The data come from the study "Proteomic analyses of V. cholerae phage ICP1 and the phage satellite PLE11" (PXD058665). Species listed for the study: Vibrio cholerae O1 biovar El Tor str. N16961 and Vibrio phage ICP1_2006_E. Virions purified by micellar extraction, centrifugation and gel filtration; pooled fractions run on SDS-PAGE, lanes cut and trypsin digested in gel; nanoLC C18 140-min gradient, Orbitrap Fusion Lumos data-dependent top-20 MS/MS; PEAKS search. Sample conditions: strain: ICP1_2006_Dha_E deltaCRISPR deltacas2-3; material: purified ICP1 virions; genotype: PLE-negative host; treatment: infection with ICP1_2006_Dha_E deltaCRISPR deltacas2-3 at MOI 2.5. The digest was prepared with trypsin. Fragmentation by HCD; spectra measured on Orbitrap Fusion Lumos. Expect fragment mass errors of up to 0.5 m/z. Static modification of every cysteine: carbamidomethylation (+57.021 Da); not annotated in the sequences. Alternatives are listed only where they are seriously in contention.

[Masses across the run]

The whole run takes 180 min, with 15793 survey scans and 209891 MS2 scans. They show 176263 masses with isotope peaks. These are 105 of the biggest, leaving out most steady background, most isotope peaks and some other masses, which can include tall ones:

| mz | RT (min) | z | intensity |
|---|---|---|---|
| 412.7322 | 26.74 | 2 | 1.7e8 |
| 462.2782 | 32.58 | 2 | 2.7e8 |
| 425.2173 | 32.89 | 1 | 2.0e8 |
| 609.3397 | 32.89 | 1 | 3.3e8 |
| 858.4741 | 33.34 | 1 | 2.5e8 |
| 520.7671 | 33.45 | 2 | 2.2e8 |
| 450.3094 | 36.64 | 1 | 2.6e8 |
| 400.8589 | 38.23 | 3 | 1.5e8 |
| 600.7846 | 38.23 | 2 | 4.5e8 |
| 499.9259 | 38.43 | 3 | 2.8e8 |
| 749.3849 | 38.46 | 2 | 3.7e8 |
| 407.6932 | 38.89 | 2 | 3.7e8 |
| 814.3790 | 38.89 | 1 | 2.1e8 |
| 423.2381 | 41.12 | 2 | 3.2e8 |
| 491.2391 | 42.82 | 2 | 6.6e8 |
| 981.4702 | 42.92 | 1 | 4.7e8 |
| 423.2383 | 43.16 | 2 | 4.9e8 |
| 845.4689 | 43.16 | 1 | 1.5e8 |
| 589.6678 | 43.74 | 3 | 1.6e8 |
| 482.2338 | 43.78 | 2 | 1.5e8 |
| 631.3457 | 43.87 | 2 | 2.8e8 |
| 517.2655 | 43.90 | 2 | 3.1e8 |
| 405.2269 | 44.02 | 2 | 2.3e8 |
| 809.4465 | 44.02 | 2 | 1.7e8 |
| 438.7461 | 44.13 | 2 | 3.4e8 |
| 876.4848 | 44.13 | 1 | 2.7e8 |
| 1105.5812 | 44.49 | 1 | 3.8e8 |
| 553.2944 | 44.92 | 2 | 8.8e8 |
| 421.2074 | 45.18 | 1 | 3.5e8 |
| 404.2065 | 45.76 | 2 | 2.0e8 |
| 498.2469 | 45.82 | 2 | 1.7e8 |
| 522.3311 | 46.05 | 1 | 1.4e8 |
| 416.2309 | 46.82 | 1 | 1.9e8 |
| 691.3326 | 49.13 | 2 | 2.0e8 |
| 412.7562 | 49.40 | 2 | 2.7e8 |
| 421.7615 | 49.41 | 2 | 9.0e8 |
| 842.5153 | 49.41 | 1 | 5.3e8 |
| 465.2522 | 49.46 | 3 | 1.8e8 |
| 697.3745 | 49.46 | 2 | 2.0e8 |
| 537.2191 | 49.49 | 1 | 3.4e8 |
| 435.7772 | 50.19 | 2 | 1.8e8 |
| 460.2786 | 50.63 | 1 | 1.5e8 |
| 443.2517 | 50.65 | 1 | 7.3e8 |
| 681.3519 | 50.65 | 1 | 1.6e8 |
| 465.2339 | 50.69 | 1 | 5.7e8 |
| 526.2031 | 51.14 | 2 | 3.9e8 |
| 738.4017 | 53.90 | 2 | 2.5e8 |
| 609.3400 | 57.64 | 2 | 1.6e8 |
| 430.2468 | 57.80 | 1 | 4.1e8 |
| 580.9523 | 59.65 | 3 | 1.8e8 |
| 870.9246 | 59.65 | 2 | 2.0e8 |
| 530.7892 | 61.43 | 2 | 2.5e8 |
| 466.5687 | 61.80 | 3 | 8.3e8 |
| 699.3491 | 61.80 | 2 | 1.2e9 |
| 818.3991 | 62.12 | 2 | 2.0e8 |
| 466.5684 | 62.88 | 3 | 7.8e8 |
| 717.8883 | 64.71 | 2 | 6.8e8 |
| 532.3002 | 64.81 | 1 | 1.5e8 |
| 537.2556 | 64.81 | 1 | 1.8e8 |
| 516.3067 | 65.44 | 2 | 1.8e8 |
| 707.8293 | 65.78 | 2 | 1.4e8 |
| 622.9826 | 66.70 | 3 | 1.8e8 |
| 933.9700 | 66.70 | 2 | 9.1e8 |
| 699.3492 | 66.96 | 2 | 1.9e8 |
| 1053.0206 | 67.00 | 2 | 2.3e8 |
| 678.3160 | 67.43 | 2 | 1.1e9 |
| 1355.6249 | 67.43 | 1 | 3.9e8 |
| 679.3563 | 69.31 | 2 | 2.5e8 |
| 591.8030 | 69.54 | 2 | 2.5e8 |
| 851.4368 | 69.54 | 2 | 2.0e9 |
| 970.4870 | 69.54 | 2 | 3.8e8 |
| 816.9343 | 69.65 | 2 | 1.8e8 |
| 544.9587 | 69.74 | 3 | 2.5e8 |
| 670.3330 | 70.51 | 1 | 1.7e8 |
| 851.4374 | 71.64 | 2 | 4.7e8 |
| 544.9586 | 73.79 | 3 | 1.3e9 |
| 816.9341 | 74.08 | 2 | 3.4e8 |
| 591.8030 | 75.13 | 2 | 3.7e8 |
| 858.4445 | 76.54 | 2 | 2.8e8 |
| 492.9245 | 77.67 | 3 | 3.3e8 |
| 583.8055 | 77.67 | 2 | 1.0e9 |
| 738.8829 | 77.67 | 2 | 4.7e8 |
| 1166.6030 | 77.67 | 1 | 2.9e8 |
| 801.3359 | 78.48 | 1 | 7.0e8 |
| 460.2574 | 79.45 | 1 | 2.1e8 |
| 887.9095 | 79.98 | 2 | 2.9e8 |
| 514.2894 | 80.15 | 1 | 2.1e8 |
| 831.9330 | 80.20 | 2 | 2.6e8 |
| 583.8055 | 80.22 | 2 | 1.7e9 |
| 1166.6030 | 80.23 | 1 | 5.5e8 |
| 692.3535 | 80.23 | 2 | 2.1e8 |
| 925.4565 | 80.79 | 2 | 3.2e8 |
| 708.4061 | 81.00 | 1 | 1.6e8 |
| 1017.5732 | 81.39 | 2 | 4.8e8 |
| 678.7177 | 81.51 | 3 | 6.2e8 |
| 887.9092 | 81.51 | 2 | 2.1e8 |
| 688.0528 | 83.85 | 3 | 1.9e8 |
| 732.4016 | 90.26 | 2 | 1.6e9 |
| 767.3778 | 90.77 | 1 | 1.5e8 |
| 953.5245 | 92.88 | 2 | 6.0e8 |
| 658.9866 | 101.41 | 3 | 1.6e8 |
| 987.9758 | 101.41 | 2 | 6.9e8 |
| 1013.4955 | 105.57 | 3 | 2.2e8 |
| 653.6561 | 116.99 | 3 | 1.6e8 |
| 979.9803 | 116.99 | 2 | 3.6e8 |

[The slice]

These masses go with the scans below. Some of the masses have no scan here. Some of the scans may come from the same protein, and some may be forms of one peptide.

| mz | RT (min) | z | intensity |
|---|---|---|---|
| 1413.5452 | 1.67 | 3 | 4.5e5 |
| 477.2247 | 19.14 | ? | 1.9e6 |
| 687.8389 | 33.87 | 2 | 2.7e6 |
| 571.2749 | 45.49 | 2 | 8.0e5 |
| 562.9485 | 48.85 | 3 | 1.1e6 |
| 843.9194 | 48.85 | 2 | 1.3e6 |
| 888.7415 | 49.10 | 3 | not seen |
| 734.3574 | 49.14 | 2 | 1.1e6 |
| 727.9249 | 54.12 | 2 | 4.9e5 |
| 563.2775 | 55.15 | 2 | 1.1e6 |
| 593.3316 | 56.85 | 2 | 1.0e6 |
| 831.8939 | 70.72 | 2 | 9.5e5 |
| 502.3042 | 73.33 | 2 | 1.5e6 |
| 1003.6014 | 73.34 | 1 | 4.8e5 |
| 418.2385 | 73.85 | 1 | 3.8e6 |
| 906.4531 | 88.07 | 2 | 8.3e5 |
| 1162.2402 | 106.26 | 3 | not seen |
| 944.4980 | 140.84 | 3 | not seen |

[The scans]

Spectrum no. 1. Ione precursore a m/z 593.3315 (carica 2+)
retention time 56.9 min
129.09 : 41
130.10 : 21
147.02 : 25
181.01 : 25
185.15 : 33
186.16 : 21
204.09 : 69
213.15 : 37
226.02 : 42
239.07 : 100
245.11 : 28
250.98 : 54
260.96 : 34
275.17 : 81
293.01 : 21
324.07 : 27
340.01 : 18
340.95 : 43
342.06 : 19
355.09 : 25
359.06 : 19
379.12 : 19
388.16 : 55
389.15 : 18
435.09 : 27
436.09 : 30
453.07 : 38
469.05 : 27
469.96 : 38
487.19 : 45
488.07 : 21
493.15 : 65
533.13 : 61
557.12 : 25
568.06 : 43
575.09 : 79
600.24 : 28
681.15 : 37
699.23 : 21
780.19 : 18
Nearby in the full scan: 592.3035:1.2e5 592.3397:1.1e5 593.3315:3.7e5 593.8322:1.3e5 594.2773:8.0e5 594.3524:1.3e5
Labelled peaks: y1 +K (147.02), y2 +G (204.09), y3 +A (275.17), y4 +L (388.16), y6 +IV (600.24), y1-H2O (129.09), b2-NH3 (226.02), b3-H2O (340.01), b4-H2O (469.05), b7-H2O (780.19), y5 or b4 (487.19), b6 or y7 (699.23), y4+i (389.15)
Candidates:
1. QNDEVIVLAGK | very strong
From: Large ribosomal subunit protein uL24 (rplX, Q9KNZ5, Vibrio cholerae)

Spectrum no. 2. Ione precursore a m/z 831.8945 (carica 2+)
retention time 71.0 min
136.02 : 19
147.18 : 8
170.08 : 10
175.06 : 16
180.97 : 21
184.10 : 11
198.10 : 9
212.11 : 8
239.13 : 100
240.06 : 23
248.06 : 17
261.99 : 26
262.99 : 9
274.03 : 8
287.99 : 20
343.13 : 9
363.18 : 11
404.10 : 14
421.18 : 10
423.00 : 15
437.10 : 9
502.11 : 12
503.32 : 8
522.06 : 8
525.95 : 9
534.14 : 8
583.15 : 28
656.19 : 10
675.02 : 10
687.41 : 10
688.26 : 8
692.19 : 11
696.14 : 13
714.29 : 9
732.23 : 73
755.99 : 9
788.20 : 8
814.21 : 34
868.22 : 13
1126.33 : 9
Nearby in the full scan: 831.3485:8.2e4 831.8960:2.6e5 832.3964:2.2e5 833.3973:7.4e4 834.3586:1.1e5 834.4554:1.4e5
Labelled peaks: y1 +K (147.18), y2 +T (248.06), y3 +D (363.18), y4 +Y (525.95), y5 +G (583.15), y6 +L (696.14), y8 +TA (868.22), b2 +NM(+15.99) (261.99), b4-NH3 (502.11), imm. Y (136.02)
Candidates:
1. NM(+15.99)QEYLTALGYDTK | very strong
From: Putative Gp5 baseplate hub subunit and tail lysozyme (ORF207, F1D1N1, Vibrio phage ICP1)

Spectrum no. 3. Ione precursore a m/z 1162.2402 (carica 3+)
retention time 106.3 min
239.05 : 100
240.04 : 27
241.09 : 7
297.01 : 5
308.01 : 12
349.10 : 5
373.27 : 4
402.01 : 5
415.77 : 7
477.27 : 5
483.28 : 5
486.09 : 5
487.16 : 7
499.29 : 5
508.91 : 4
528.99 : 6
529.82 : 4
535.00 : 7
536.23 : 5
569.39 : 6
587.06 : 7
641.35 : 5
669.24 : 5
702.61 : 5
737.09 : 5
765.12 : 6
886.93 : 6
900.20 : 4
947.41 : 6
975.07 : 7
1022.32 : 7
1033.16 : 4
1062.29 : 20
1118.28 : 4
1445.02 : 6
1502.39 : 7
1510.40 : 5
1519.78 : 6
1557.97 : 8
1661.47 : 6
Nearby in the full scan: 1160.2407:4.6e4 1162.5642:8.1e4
Labelled peaks: none made
Candidates: not identified

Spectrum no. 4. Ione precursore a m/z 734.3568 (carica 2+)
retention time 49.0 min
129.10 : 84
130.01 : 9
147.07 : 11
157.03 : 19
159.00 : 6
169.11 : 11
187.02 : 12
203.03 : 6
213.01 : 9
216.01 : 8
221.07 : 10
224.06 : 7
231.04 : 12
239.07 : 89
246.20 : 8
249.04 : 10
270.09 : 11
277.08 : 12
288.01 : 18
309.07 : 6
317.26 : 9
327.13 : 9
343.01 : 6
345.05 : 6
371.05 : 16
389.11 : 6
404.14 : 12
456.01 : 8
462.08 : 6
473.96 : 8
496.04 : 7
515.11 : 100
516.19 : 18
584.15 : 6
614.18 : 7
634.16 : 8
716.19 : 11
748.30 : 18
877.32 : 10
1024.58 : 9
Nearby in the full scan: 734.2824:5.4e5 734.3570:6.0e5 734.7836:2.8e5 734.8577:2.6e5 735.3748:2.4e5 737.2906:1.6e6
Labelled peaks: y1 +K (147.07), y2 +V (246.20), y3 +A (317.26), y4 +S (404.14), y6 +TE (634.16), y8 +GG (748.30), y9 +E (877.32), y10 +F (1024.58), b2 +GV (157.03), b4 +EG (343.01), y5-H2O (515.11), a2 (129.10), y5-H2O+i (516.19)
Candidates:
1. GVEGTFEGGTESAVK | very strong
From: Putative Gp5 baseplate hub subunit and tail lysozyme (ORF207, F1D1N1, Vibrio phage ICP1)

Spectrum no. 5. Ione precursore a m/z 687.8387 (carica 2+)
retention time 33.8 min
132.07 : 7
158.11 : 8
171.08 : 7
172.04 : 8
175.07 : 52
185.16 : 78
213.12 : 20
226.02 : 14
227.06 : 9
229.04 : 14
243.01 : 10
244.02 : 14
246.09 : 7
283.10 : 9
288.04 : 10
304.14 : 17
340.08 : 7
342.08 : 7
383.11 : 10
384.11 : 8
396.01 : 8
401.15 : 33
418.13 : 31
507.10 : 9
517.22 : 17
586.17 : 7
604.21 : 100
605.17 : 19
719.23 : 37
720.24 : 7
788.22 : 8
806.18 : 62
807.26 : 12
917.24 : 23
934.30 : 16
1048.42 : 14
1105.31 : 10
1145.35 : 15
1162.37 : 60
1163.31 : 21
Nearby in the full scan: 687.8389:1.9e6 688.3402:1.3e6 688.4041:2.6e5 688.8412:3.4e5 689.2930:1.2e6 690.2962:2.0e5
Labelled peaks: y1 +R (175.07), y2 +E (304.14), y3 +N (418.13), y4 +V (517.22), y5 +S (604.21), y6 +D (719.23), y7 +S (806.18), y8 +Q (934.30), y9 +N (1048.42), y10 +G (1105.31), y11 +G (1162.37), b2 +VL (213.12), y1-NH3 (158.11), y3-NH3 (401.15), y5-H2O (586.17), y7-H2O (788.22), y8-NH3 (917.24), y11-NH3 (1145.35), a2 (185.16), y5+i (605.17), y6+i (720.24), y7+i (807.26), y11+i (1163.31)
Candidates:
1. VLGGNQSDSVNER | very strong
From: Putative Gp5 baseplate hub subunit and tail lysozyme (ORF207, F1D1N1, Vibrio phage ICP1)

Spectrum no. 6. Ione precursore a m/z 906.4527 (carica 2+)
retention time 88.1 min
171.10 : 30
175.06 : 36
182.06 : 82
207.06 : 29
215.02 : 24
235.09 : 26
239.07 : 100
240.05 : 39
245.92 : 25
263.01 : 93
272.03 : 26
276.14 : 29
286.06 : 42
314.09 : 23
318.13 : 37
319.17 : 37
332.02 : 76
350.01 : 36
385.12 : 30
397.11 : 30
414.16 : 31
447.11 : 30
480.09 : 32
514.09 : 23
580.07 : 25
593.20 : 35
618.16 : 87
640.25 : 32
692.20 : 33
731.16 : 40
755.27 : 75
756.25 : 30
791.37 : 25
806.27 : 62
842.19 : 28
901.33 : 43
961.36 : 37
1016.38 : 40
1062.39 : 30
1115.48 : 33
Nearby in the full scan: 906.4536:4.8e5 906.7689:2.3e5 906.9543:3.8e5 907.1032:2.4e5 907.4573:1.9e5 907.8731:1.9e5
Labelled peaks: y3 +TAK (319.17), y4 +Q (447.11), y6 +GN (618.16), y7 +I (731.16), y9 +GI (901.33), y10 +D (1016.38), y11 +V (1115.48), b2 +DM(+15.99) (263.01), b3 +S (350.01), b2-NH3 (245.92), b3-H2O (332.02), b5-H2O (580.07), a2 (235.09)
Candidates:
1. DM(+15.99)SFTVVDGIIGNQTAK | very strong
From: Putative Gp5 baseplate hub subunit and tail lysozyme (ORF207, F1D1N1, Vibrio phage ICP1)

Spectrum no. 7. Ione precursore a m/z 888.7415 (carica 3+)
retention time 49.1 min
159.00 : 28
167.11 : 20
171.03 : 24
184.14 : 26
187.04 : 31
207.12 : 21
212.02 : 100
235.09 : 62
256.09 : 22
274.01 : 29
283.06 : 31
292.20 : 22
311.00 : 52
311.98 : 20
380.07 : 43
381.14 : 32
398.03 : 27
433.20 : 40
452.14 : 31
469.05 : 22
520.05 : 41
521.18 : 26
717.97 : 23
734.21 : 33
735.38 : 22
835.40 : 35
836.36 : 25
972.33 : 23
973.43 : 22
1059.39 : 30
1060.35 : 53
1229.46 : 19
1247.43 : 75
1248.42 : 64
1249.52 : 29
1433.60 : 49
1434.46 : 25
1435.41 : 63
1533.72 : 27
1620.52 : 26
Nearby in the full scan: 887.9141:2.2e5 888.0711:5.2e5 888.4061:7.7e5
Labelled peaks: none made
Candidates: no reliable match

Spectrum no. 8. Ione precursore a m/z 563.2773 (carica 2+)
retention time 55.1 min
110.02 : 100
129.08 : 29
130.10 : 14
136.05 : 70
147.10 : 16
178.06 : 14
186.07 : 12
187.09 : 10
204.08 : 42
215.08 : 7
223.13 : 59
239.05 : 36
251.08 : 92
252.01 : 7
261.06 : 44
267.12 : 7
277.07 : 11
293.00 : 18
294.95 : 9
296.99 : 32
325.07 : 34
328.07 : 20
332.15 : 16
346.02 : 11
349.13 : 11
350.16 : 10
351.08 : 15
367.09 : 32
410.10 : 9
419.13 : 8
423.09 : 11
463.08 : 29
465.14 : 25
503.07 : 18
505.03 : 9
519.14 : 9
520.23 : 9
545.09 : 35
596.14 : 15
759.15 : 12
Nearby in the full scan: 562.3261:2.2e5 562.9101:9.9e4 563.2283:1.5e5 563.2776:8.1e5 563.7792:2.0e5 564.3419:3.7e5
Labelled peaks: y1 +K (147.10), y2 +G (204.08), y3 +Y (367.09), b2 +HL (251.08), b3 +V (350.16), b4 +D (465.14), b5 +M (596.14), y1-H2O (129.08), y2-H2O (186.07), y3-H2O (349.13), b3-H2O (332.15), a2 (223.13), b6 or y6-NH3 (759.15), imm. Y (136.05)
Candidates:
1. HLVDMYYGK | very strong
From: Putative Gp5 baseplate hub subunit and tail lysozyme (ORF207, F1D1N1, Vibrio phage ICP1)

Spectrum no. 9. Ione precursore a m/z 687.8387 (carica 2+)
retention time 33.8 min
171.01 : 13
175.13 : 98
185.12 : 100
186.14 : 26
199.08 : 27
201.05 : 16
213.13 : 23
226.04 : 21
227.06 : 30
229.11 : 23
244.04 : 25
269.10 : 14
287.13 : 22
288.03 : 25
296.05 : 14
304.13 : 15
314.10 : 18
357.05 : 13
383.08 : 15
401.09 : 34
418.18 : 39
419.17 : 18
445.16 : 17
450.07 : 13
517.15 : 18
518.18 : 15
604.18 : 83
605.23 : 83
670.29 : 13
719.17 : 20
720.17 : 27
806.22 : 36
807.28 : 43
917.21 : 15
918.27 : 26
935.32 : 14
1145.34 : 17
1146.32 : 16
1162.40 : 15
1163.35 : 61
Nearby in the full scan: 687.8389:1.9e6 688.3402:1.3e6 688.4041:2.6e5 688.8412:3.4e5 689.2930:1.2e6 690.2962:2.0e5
The same precursor as scan 5 and at about the same time. The peaks in common include that scan's y1, y2, y3, y4, y5, y6, y7 and y11.
Labelled peaks: y1 +R (175.13), y2 +E (304.13), y3 +N (418.18), y4 +V (517.15), y5 +S (604.18), y6 +D (719.17), y7 +S (806.22), y11 (1162.40), b2 +VL (213.13), y2-NH3 (287.13), y3-NH3 (401.09), y8-NH3 (917.21), y11-NH3 (1145.34), a2 (185.12)
Candidates:
1. VLGGNQSDSVNER | very strong
From: Putative Gp5 baseplate hub subunit and tail lysozyme (ORF207, F1D1N1, Vibrio phage ICP1)

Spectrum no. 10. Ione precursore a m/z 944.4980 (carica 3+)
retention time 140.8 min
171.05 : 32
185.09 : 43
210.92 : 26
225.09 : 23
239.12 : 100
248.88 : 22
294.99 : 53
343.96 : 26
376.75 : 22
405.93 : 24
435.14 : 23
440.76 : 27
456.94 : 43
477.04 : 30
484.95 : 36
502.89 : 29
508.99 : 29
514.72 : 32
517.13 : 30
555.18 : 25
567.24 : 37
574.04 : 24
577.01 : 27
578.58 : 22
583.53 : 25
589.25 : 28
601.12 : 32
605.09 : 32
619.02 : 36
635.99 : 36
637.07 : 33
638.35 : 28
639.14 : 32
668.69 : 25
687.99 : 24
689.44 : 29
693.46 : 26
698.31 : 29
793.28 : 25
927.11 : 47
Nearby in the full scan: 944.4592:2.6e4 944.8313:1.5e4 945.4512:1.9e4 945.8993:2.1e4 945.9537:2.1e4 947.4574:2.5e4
Labelled peaks: none made
Candidates: no peptide assigned

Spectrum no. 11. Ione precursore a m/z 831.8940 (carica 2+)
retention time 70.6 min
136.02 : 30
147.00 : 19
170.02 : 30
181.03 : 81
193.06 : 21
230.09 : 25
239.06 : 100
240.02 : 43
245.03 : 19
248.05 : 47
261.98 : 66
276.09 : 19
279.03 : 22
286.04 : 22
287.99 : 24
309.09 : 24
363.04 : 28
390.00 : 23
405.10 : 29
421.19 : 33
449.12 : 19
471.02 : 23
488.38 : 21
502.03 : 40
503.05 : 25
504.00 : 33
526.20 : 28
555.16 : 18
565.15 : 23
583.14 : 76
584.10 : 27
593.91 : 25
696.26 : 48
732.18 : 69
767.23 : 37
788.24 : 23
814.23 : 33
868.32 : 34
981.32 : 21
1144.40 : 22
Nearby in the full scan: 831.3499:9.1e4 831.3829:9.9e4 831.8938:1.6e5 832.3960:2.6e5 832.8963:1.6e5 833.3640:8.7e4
Same precursor as scan 2 and at about the same time. Shared peaks include that scan's b2, y1, y2, y3, y4, y5, y6 and y8.
Labelled peaks: y1 +K (147.00), y2 +T (248.05), y3 +D (363.04), y4 +Y (526.20), y5 +G (583.14), y6 +L (696.26), y7 +A (767.23), y8 +T (868.32), y9 +L (981.32), y10 +Y (1144.40), b2 +NM(+15.99) (261.98), b3 +Q (390.00), y2-H2O (230.09), y5-H2O (565.15), b2-NH3 (245.03), b4-NH3 (502.03), imm. Y (136.02), y5+i (584.10)
Candidates:
1. NM(+15.99)QEYLTALGYDTK | very strong
From: Putative Gp5 baseplate hub subunit and tail lysozyme (ORF207, F1D1N1, Vibrio phage ICP1)

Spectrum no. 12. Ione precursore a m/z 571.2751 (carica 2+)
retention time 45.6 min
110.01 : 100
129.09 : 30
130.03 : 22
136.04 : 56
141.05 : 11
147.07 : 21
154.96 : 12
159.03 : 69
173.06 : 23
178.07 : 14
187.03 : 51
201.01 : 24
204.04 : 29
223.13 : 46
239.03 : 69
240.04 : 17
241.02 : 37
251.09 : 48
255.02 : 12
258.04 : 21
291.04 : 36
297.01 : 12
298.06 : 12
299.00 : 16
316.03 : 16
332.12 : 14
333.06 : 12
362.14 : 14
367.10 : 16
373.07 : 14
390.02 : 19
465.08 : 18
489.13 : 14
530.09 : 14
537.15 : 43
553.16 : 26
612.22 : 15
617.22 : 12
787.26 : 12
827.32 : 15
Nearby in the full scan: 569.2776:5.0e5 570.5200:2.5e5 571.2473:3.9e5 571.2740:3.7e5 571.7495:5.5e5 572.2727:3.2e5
Against scan 8, the neutral mass is about 16.00 Da heavier. Recurring here: scan 8's b2, b4, y1, y2 and y3. Shifted by that mass: that scan's b5 to 612.22.
Labelled peaks: y1 +K (147.07), y2 +G (204.04), y3 +Y (367.10), y4 +Y (530.09), b2 +HL (251.09), b4 +VD (465.08), b5 +M(+15.99) (612.22), y1-H2O (129.09), y2-NH3 (187.03), b3-H2O (332.12), a2 (223.13), imm. Y (136.04)
Candidates:
1. HLVDM(+15.99)YYGK | very strong
From: Putative Gp5 baseplate hub subunit and tail lysozyme (ORF207, F1D1N1, Vibrio phage ICP1)

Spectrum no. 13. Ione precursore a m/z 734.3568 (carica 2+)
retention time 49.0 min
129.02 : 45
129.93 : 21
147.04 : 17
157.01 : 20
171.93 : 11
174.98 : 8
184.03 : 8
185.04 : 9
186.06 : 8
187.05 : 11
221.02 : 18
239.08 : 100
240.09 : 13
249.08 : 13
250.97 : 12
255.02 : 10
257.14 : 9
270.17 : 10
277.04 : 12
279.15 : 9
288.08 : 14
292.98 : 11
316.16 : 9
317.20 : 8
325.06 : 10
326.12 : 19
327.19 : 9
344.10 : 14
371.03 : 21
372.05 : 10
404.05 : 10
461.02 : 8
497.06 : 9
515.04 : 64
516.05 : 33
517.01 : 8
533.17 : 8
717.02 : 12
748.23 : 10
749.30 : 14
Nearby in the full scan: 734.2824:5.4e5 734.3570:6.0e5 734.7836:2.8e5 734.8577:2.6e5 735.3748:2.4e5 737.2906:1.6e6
Same precursor as scan 4 and at about the same time. Shared peaks include scan 4's b2, y1, y4 and y8.
Labelled peaks: y1 +K (147.04), y4 +SAV (404.05), y5 +E (533.17), y8 +GGT (748.23), b2 +GV (157.01), b4-H2O (325.06), a2 (129.02)
Candidates:
1. GVEGTFEGGTESAVK | strong
From: Putative Gp5 baseplate hub subunit and tail lysozyme (ORF207, F1D1N1, Vibrio phage ICP1)

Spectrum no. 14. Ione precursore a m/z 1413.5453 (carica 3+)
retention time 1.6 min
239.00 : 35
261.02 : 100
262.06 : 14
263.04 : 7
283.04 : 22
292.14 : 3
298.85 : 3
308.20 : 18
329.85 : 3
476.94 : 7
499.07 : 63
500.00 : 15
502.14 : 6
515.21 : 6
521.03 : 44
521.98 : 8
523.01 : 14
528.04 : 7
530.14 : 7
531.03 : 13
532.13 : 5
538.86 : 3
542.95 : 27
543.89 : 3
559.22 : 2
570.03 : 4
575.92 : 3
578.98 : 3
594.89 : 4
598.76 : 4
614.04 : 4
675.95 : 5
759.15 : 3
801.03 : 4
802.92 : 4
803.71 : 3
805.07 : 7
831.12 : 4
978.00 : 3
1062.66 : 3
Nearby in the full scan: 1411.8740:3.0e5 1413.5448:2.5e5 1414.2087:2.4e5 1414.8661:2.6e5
Labelled peaks: none made
Candidates: no reliable match

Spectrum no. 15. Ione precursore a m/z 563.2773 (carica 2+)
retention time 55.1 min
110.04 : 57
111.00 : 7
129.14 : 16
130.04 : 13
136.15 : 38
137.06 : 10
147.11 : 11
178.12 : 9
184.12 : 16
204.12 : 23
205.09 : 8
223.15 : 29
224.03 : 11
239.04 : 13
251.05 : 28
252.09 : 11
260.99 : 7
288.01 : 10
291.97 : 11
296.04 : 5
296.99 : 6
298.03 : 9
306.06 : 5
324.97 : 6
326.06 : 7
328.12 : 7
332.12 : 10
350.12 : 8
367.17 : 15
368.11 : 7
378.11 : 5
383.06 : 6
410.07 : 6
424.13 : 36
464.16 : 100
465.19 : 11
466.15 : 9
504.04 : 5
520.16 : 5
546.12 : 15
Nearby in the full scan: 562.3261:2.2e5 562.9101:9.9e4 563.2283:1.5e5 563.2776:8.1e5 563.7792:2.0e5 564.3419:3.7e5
The same precursor as scan 8 and at about the same time. The peaks in common include scan 8's b2, y1, y2 and y3.
Labelled peaks: y1 +K (147.11), y2 +G (204.12), y3 +Y (367.17), b2 +HL (251.05), y1-H2O (129.14), b3-H2O (332.12), a2 (223.15), b3 or y3-NH3 (350.12), imm. Y (136.15)
Candidates:
1. HLVDMYYGK | very strong
From: Putative Gp5 baseplate hub subunit and tail lysozyme (ORF207, F1D1N1, Vibrio phage ICP1)

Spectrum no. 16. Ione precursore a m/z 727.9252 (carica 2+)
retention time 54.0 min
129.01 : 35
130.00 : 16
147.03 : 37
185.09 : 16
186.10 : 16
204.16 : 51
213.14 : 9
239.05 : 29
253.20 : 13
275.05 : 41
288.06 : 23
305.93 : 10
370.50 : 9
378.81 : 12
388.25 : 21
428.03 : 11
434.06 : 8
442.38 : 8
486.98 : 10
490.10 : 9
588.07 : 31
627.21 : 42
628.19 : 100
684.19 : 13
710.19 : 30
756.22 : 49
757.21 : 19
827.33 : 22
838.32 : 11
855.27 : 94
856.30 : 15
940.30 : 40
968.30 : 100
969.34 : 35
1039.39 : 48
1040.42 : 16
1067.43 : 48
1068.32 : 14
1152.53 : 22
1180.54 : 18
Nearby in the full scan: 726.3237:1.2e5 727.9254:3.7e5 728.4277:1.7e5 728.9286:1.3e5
Compared with scan 1, this peptide measures about 269.19 Da heavier. Recurring here: that scan's y1, y2, y3 and y4.
Labelled peaks: y1 +K (147.03), y2 +G (204.16), y3 +A (275.05), y4 +L (388.25), b5 (627.21), b6 +E (756.22), b6(2+) (378.81), b7 +V (855.27), b8 +I (968.30), b9 +V (1067.43), b10 +L (1180.54), y1-H2O (129.01), y2-H2O (186.10), b7-NH3 (838.32), a7 (827.33), a10 (1152.53), b6+i (757.21), b7+i (856.30), b8+i (969.34), b9+i (1068.32)
Candidates:
1. IRQNDEVIVLAGK | very strong
From: Large ribosomal subunit protein uL24 (rplX, Q9KNZ5, Vibrio cholerae)

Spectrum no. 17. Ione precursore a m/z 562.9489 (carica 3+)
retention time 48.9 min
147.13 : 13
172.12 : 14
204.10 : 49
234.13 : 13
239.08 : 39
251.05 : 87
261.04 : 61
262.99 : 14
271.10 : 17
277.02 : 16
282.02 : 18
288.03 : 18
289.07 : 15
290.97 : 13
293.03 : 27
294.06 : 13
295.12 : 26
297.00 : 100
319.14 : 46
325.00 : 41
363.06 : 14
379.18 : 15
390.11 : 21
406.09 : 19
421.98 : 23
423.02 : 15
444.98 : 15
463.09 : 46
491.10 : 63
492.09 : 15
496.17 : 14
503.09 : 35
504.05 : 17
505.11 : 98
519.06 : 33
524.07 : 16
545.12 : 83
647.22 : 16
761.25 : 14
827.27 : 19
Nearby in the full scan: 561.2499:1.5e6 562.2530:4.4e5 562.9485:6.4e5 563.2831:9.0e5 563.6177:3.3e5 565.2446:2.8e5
Labelled peaks: y1 +K (147.13), y2 +G (204.10), y3 +D (319.14), y4 +A (390.11), y5 +T (491.10), y7 +GV (647.22), y8 +N (761.25), b6 (524.07), b6(2+) (262.99), b9 +VGF (827.27), a6 (496.17), y5+i (492.09)
Candidates:
1. GANSGHVGFVNGVTADGK | very strong
From: Putative Gp5 baseplate hub subunit and tail lysozyme (ORF207, F1D1N1, Vibrio phage ICP1)

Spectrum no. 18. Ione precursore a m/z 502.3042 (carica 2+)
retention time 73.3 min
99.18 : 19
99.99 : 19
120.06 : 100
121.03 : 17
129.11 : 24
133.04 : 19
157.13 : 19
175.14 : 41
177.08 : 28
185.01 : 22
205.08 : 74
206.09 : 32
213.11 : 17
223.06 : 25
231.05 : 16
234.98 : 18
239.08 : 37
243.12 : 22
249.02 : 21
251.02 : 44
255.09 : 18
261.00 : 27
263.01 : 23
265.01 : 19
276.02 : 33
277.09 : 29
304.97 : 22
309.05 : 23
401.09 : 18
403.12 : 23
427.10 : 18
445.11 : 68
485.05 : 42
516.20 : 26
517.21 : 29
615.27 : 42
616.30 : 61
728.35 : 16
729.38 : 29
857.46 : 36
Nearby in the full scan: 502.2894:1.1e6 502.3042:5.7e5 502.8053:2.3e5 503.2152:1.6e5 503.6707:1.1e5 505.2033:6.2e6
Labelled peaks: y1 +R (175.14), y4 +VLE (516.20), y5 +V (615.27), y6 +I (728.35), b2 +FG (205.08), b3 +A (276.02), a2 (177.08)
Candidates:
1. FGAIVVLER | very strong
From: Putative Gp5 baseplate hub subunit and tail lysozyme (ORF207, F1D1N1, Vibrio phage ICP1)

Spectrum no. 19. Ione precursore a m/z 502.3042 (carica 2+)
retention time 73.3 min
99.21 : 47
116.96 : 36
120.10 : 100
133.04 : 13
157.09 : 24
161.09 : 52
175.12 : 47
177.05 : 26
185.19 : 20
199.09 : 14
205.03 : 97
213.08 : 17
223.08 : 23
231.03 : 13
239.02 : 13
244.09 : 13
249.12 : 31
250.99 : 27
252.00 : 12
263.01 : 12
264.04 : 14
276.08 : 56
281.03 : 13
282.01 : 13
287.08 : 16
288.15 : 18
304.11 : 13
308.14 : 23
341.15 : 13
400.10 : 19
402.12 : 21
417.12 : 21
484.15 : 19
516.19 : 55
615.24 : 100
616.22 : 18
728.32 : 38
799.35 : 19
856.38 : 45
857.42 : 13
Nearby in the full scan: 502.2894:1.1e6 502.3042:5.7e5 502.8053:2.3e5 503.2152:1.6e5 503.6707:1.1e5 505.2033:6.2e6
The same precursor as scan 18 and at about the same time. Recurring here: that scan's b2, b3, y1, y4, y5 and y6.
Labelled peaks: y1 +R (175.12), y2 +E (304.11), y3 +L (417.12), y4 +V (516.19), y5 +V (615.24), y5(2+) (308.14), y6 +I (728.32), y7 +A (799.35), y8 +G (856.38), b2 +FG (205.03), b3 +A (276.08), y1-H2O (157.09), y2-NH3 (287.08), a2 (177.05), y3-NH3 or y7(2+) (400.10), y5+i (616.22), y8+i (857.42)
Candidates:
1. FGAIVVLER | very strong
From: Putative Gp5 baseplate hub subunit and tail lysozyme (ORF207, F1D1N1, Vibrio phage ICP1)

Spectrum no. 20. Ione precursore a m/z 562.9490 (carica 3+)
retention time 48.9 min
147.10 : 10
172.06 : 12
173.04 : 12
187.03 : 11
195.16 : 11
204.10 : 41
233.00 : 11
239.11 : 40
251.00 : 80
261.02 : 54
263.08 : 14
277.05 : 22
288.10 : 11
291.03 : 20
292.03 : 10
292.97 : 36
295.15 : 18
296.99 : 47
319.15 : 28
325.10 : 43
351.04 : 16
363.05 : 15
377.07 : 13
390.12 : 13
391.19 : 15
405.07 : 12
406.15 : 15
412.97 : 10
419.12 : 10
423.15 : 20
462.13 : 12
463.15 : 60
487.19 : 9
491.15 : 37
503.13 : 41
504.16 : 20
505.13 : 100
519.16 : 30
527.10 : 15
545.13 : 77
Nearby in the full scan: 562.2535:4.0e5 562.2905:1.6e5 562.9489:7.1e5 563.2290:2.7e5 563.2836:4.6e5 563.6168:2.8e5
The same precursor as scan 17 and at about the same time. The peaks in common include that scan's y1, y2, y3, y4 and y5.
Labelled peaks: y1 +K (147.10), y2 +G (204.10), y3 +D (319.15), y4 +A (390.12), y5 +T (491.15)
Candidates:
1. GANSGHVGFVNGVTADGK | strong
From: Putative Gp5 baseplate hub subunit and tail lysozyme (ORF207, F1D1N1, Vibrio phage ICP1)

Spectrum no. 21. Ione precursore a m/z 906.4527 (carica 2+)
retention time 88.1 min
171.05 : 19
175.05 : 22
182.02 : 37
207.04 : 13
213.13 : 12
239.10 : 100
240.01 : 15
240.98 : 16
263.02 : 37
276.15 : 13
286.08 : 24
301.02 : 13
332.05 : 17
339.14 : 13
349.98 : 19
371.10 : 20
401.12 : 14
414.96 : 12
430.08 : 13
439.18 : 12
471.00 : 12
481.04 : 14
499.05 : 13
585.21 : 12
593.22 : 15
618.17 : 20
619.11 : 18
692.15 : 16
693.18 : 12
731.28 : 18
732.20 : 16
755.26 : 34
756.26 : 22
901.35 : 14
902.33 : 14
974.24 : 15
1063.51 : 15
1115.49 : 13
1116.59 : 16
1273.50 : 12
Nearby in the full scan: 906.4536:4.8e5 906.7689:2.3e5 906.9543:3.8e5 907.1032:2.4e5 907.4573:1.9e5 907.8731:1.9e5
The same precursor as scan 6 and at about the same time. The peaks in common include scan 6's b2, b3, y6, y7, y9 and y11.
Labelled peaks: y6 (618.17), y7 +I (731.28), y9 +GI (901.35), y11 +VD (1115.49), b2 +DM(+15.99) (263.02), b3 +S (349.98), y4-NH3 (430.08), b3-H2O (332.05)
Candidates:
1. DM(+15.99)SFTVVDGIIGNQTAK | strong
From: Putative Gp5 baseplate hub subunit and tail lysozyme (ORF207, F1D1N1, Vibrio phage ICP1)

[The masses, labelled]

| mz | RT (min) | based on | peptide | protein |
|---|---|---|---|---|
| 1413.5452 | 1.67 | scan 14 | no label | - |
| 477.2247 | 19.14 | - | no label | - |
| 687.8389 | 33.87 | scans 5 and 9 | VLGGNQSDSVNER | ORF207 |
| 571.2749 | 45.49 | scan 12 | HLVDM(+15.99)YYGK | ORF207 |
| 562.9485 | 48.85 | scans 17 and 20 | GANSGHVGFVNGVTADGK | ORF207 |
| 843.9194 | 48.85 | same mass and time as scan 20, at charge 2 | GANSGHVGFVNGVTADGK | ORF207 |
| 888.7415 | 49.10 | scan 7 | no label | - |
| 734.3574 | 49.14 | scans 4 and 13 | GVEGTFEGGTESAVK | ORF207 |
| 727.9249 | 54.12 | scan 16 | IRQNDEVIVLAGK | rplX |
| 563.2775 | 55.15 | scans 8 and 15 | HLVDMYYGK | ORF207 |
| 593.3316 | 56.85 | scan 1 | QNDEVIVLAGK | rplX |
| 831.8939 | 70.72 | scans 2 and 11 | NM(+15.99)QEYLTALGYDTK | ORF207 |
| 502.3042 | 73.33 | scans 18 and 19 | FGAIVVLER | ORF207 |
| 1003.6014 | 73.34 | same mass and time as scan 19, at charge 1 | FGAIVVLER | ORF207 |
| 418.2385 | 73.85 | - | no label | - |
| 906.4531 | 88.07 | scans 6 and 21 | DM(+15.99)SFTVVDGIIGNQTAK | ORF207 |
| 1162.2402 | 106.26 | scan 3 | no label | - |
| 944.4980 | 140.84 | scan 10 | no label | - |

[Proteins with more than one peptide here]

- Scans 1 and 16: 2 peptides of Large ribosomal subunit protein uL24 (rplX, Q9KNZ5, Vibrio cholerae). These scans cover residues 5-17 of its 105 residues.
- Scans 2, 4, 5, 6, 8, 9, 11, 12, 13, 15, 17, 18, 19, 20 and 21: 7 peptides of Putative Gp5 baseplate hub subunit and tail lysozyme (ORF207, F1D1N1, Vibrio phage ICP1). These scans cover residues 14-42, 47-72, 162-188 and 192-204 of its 238 residues.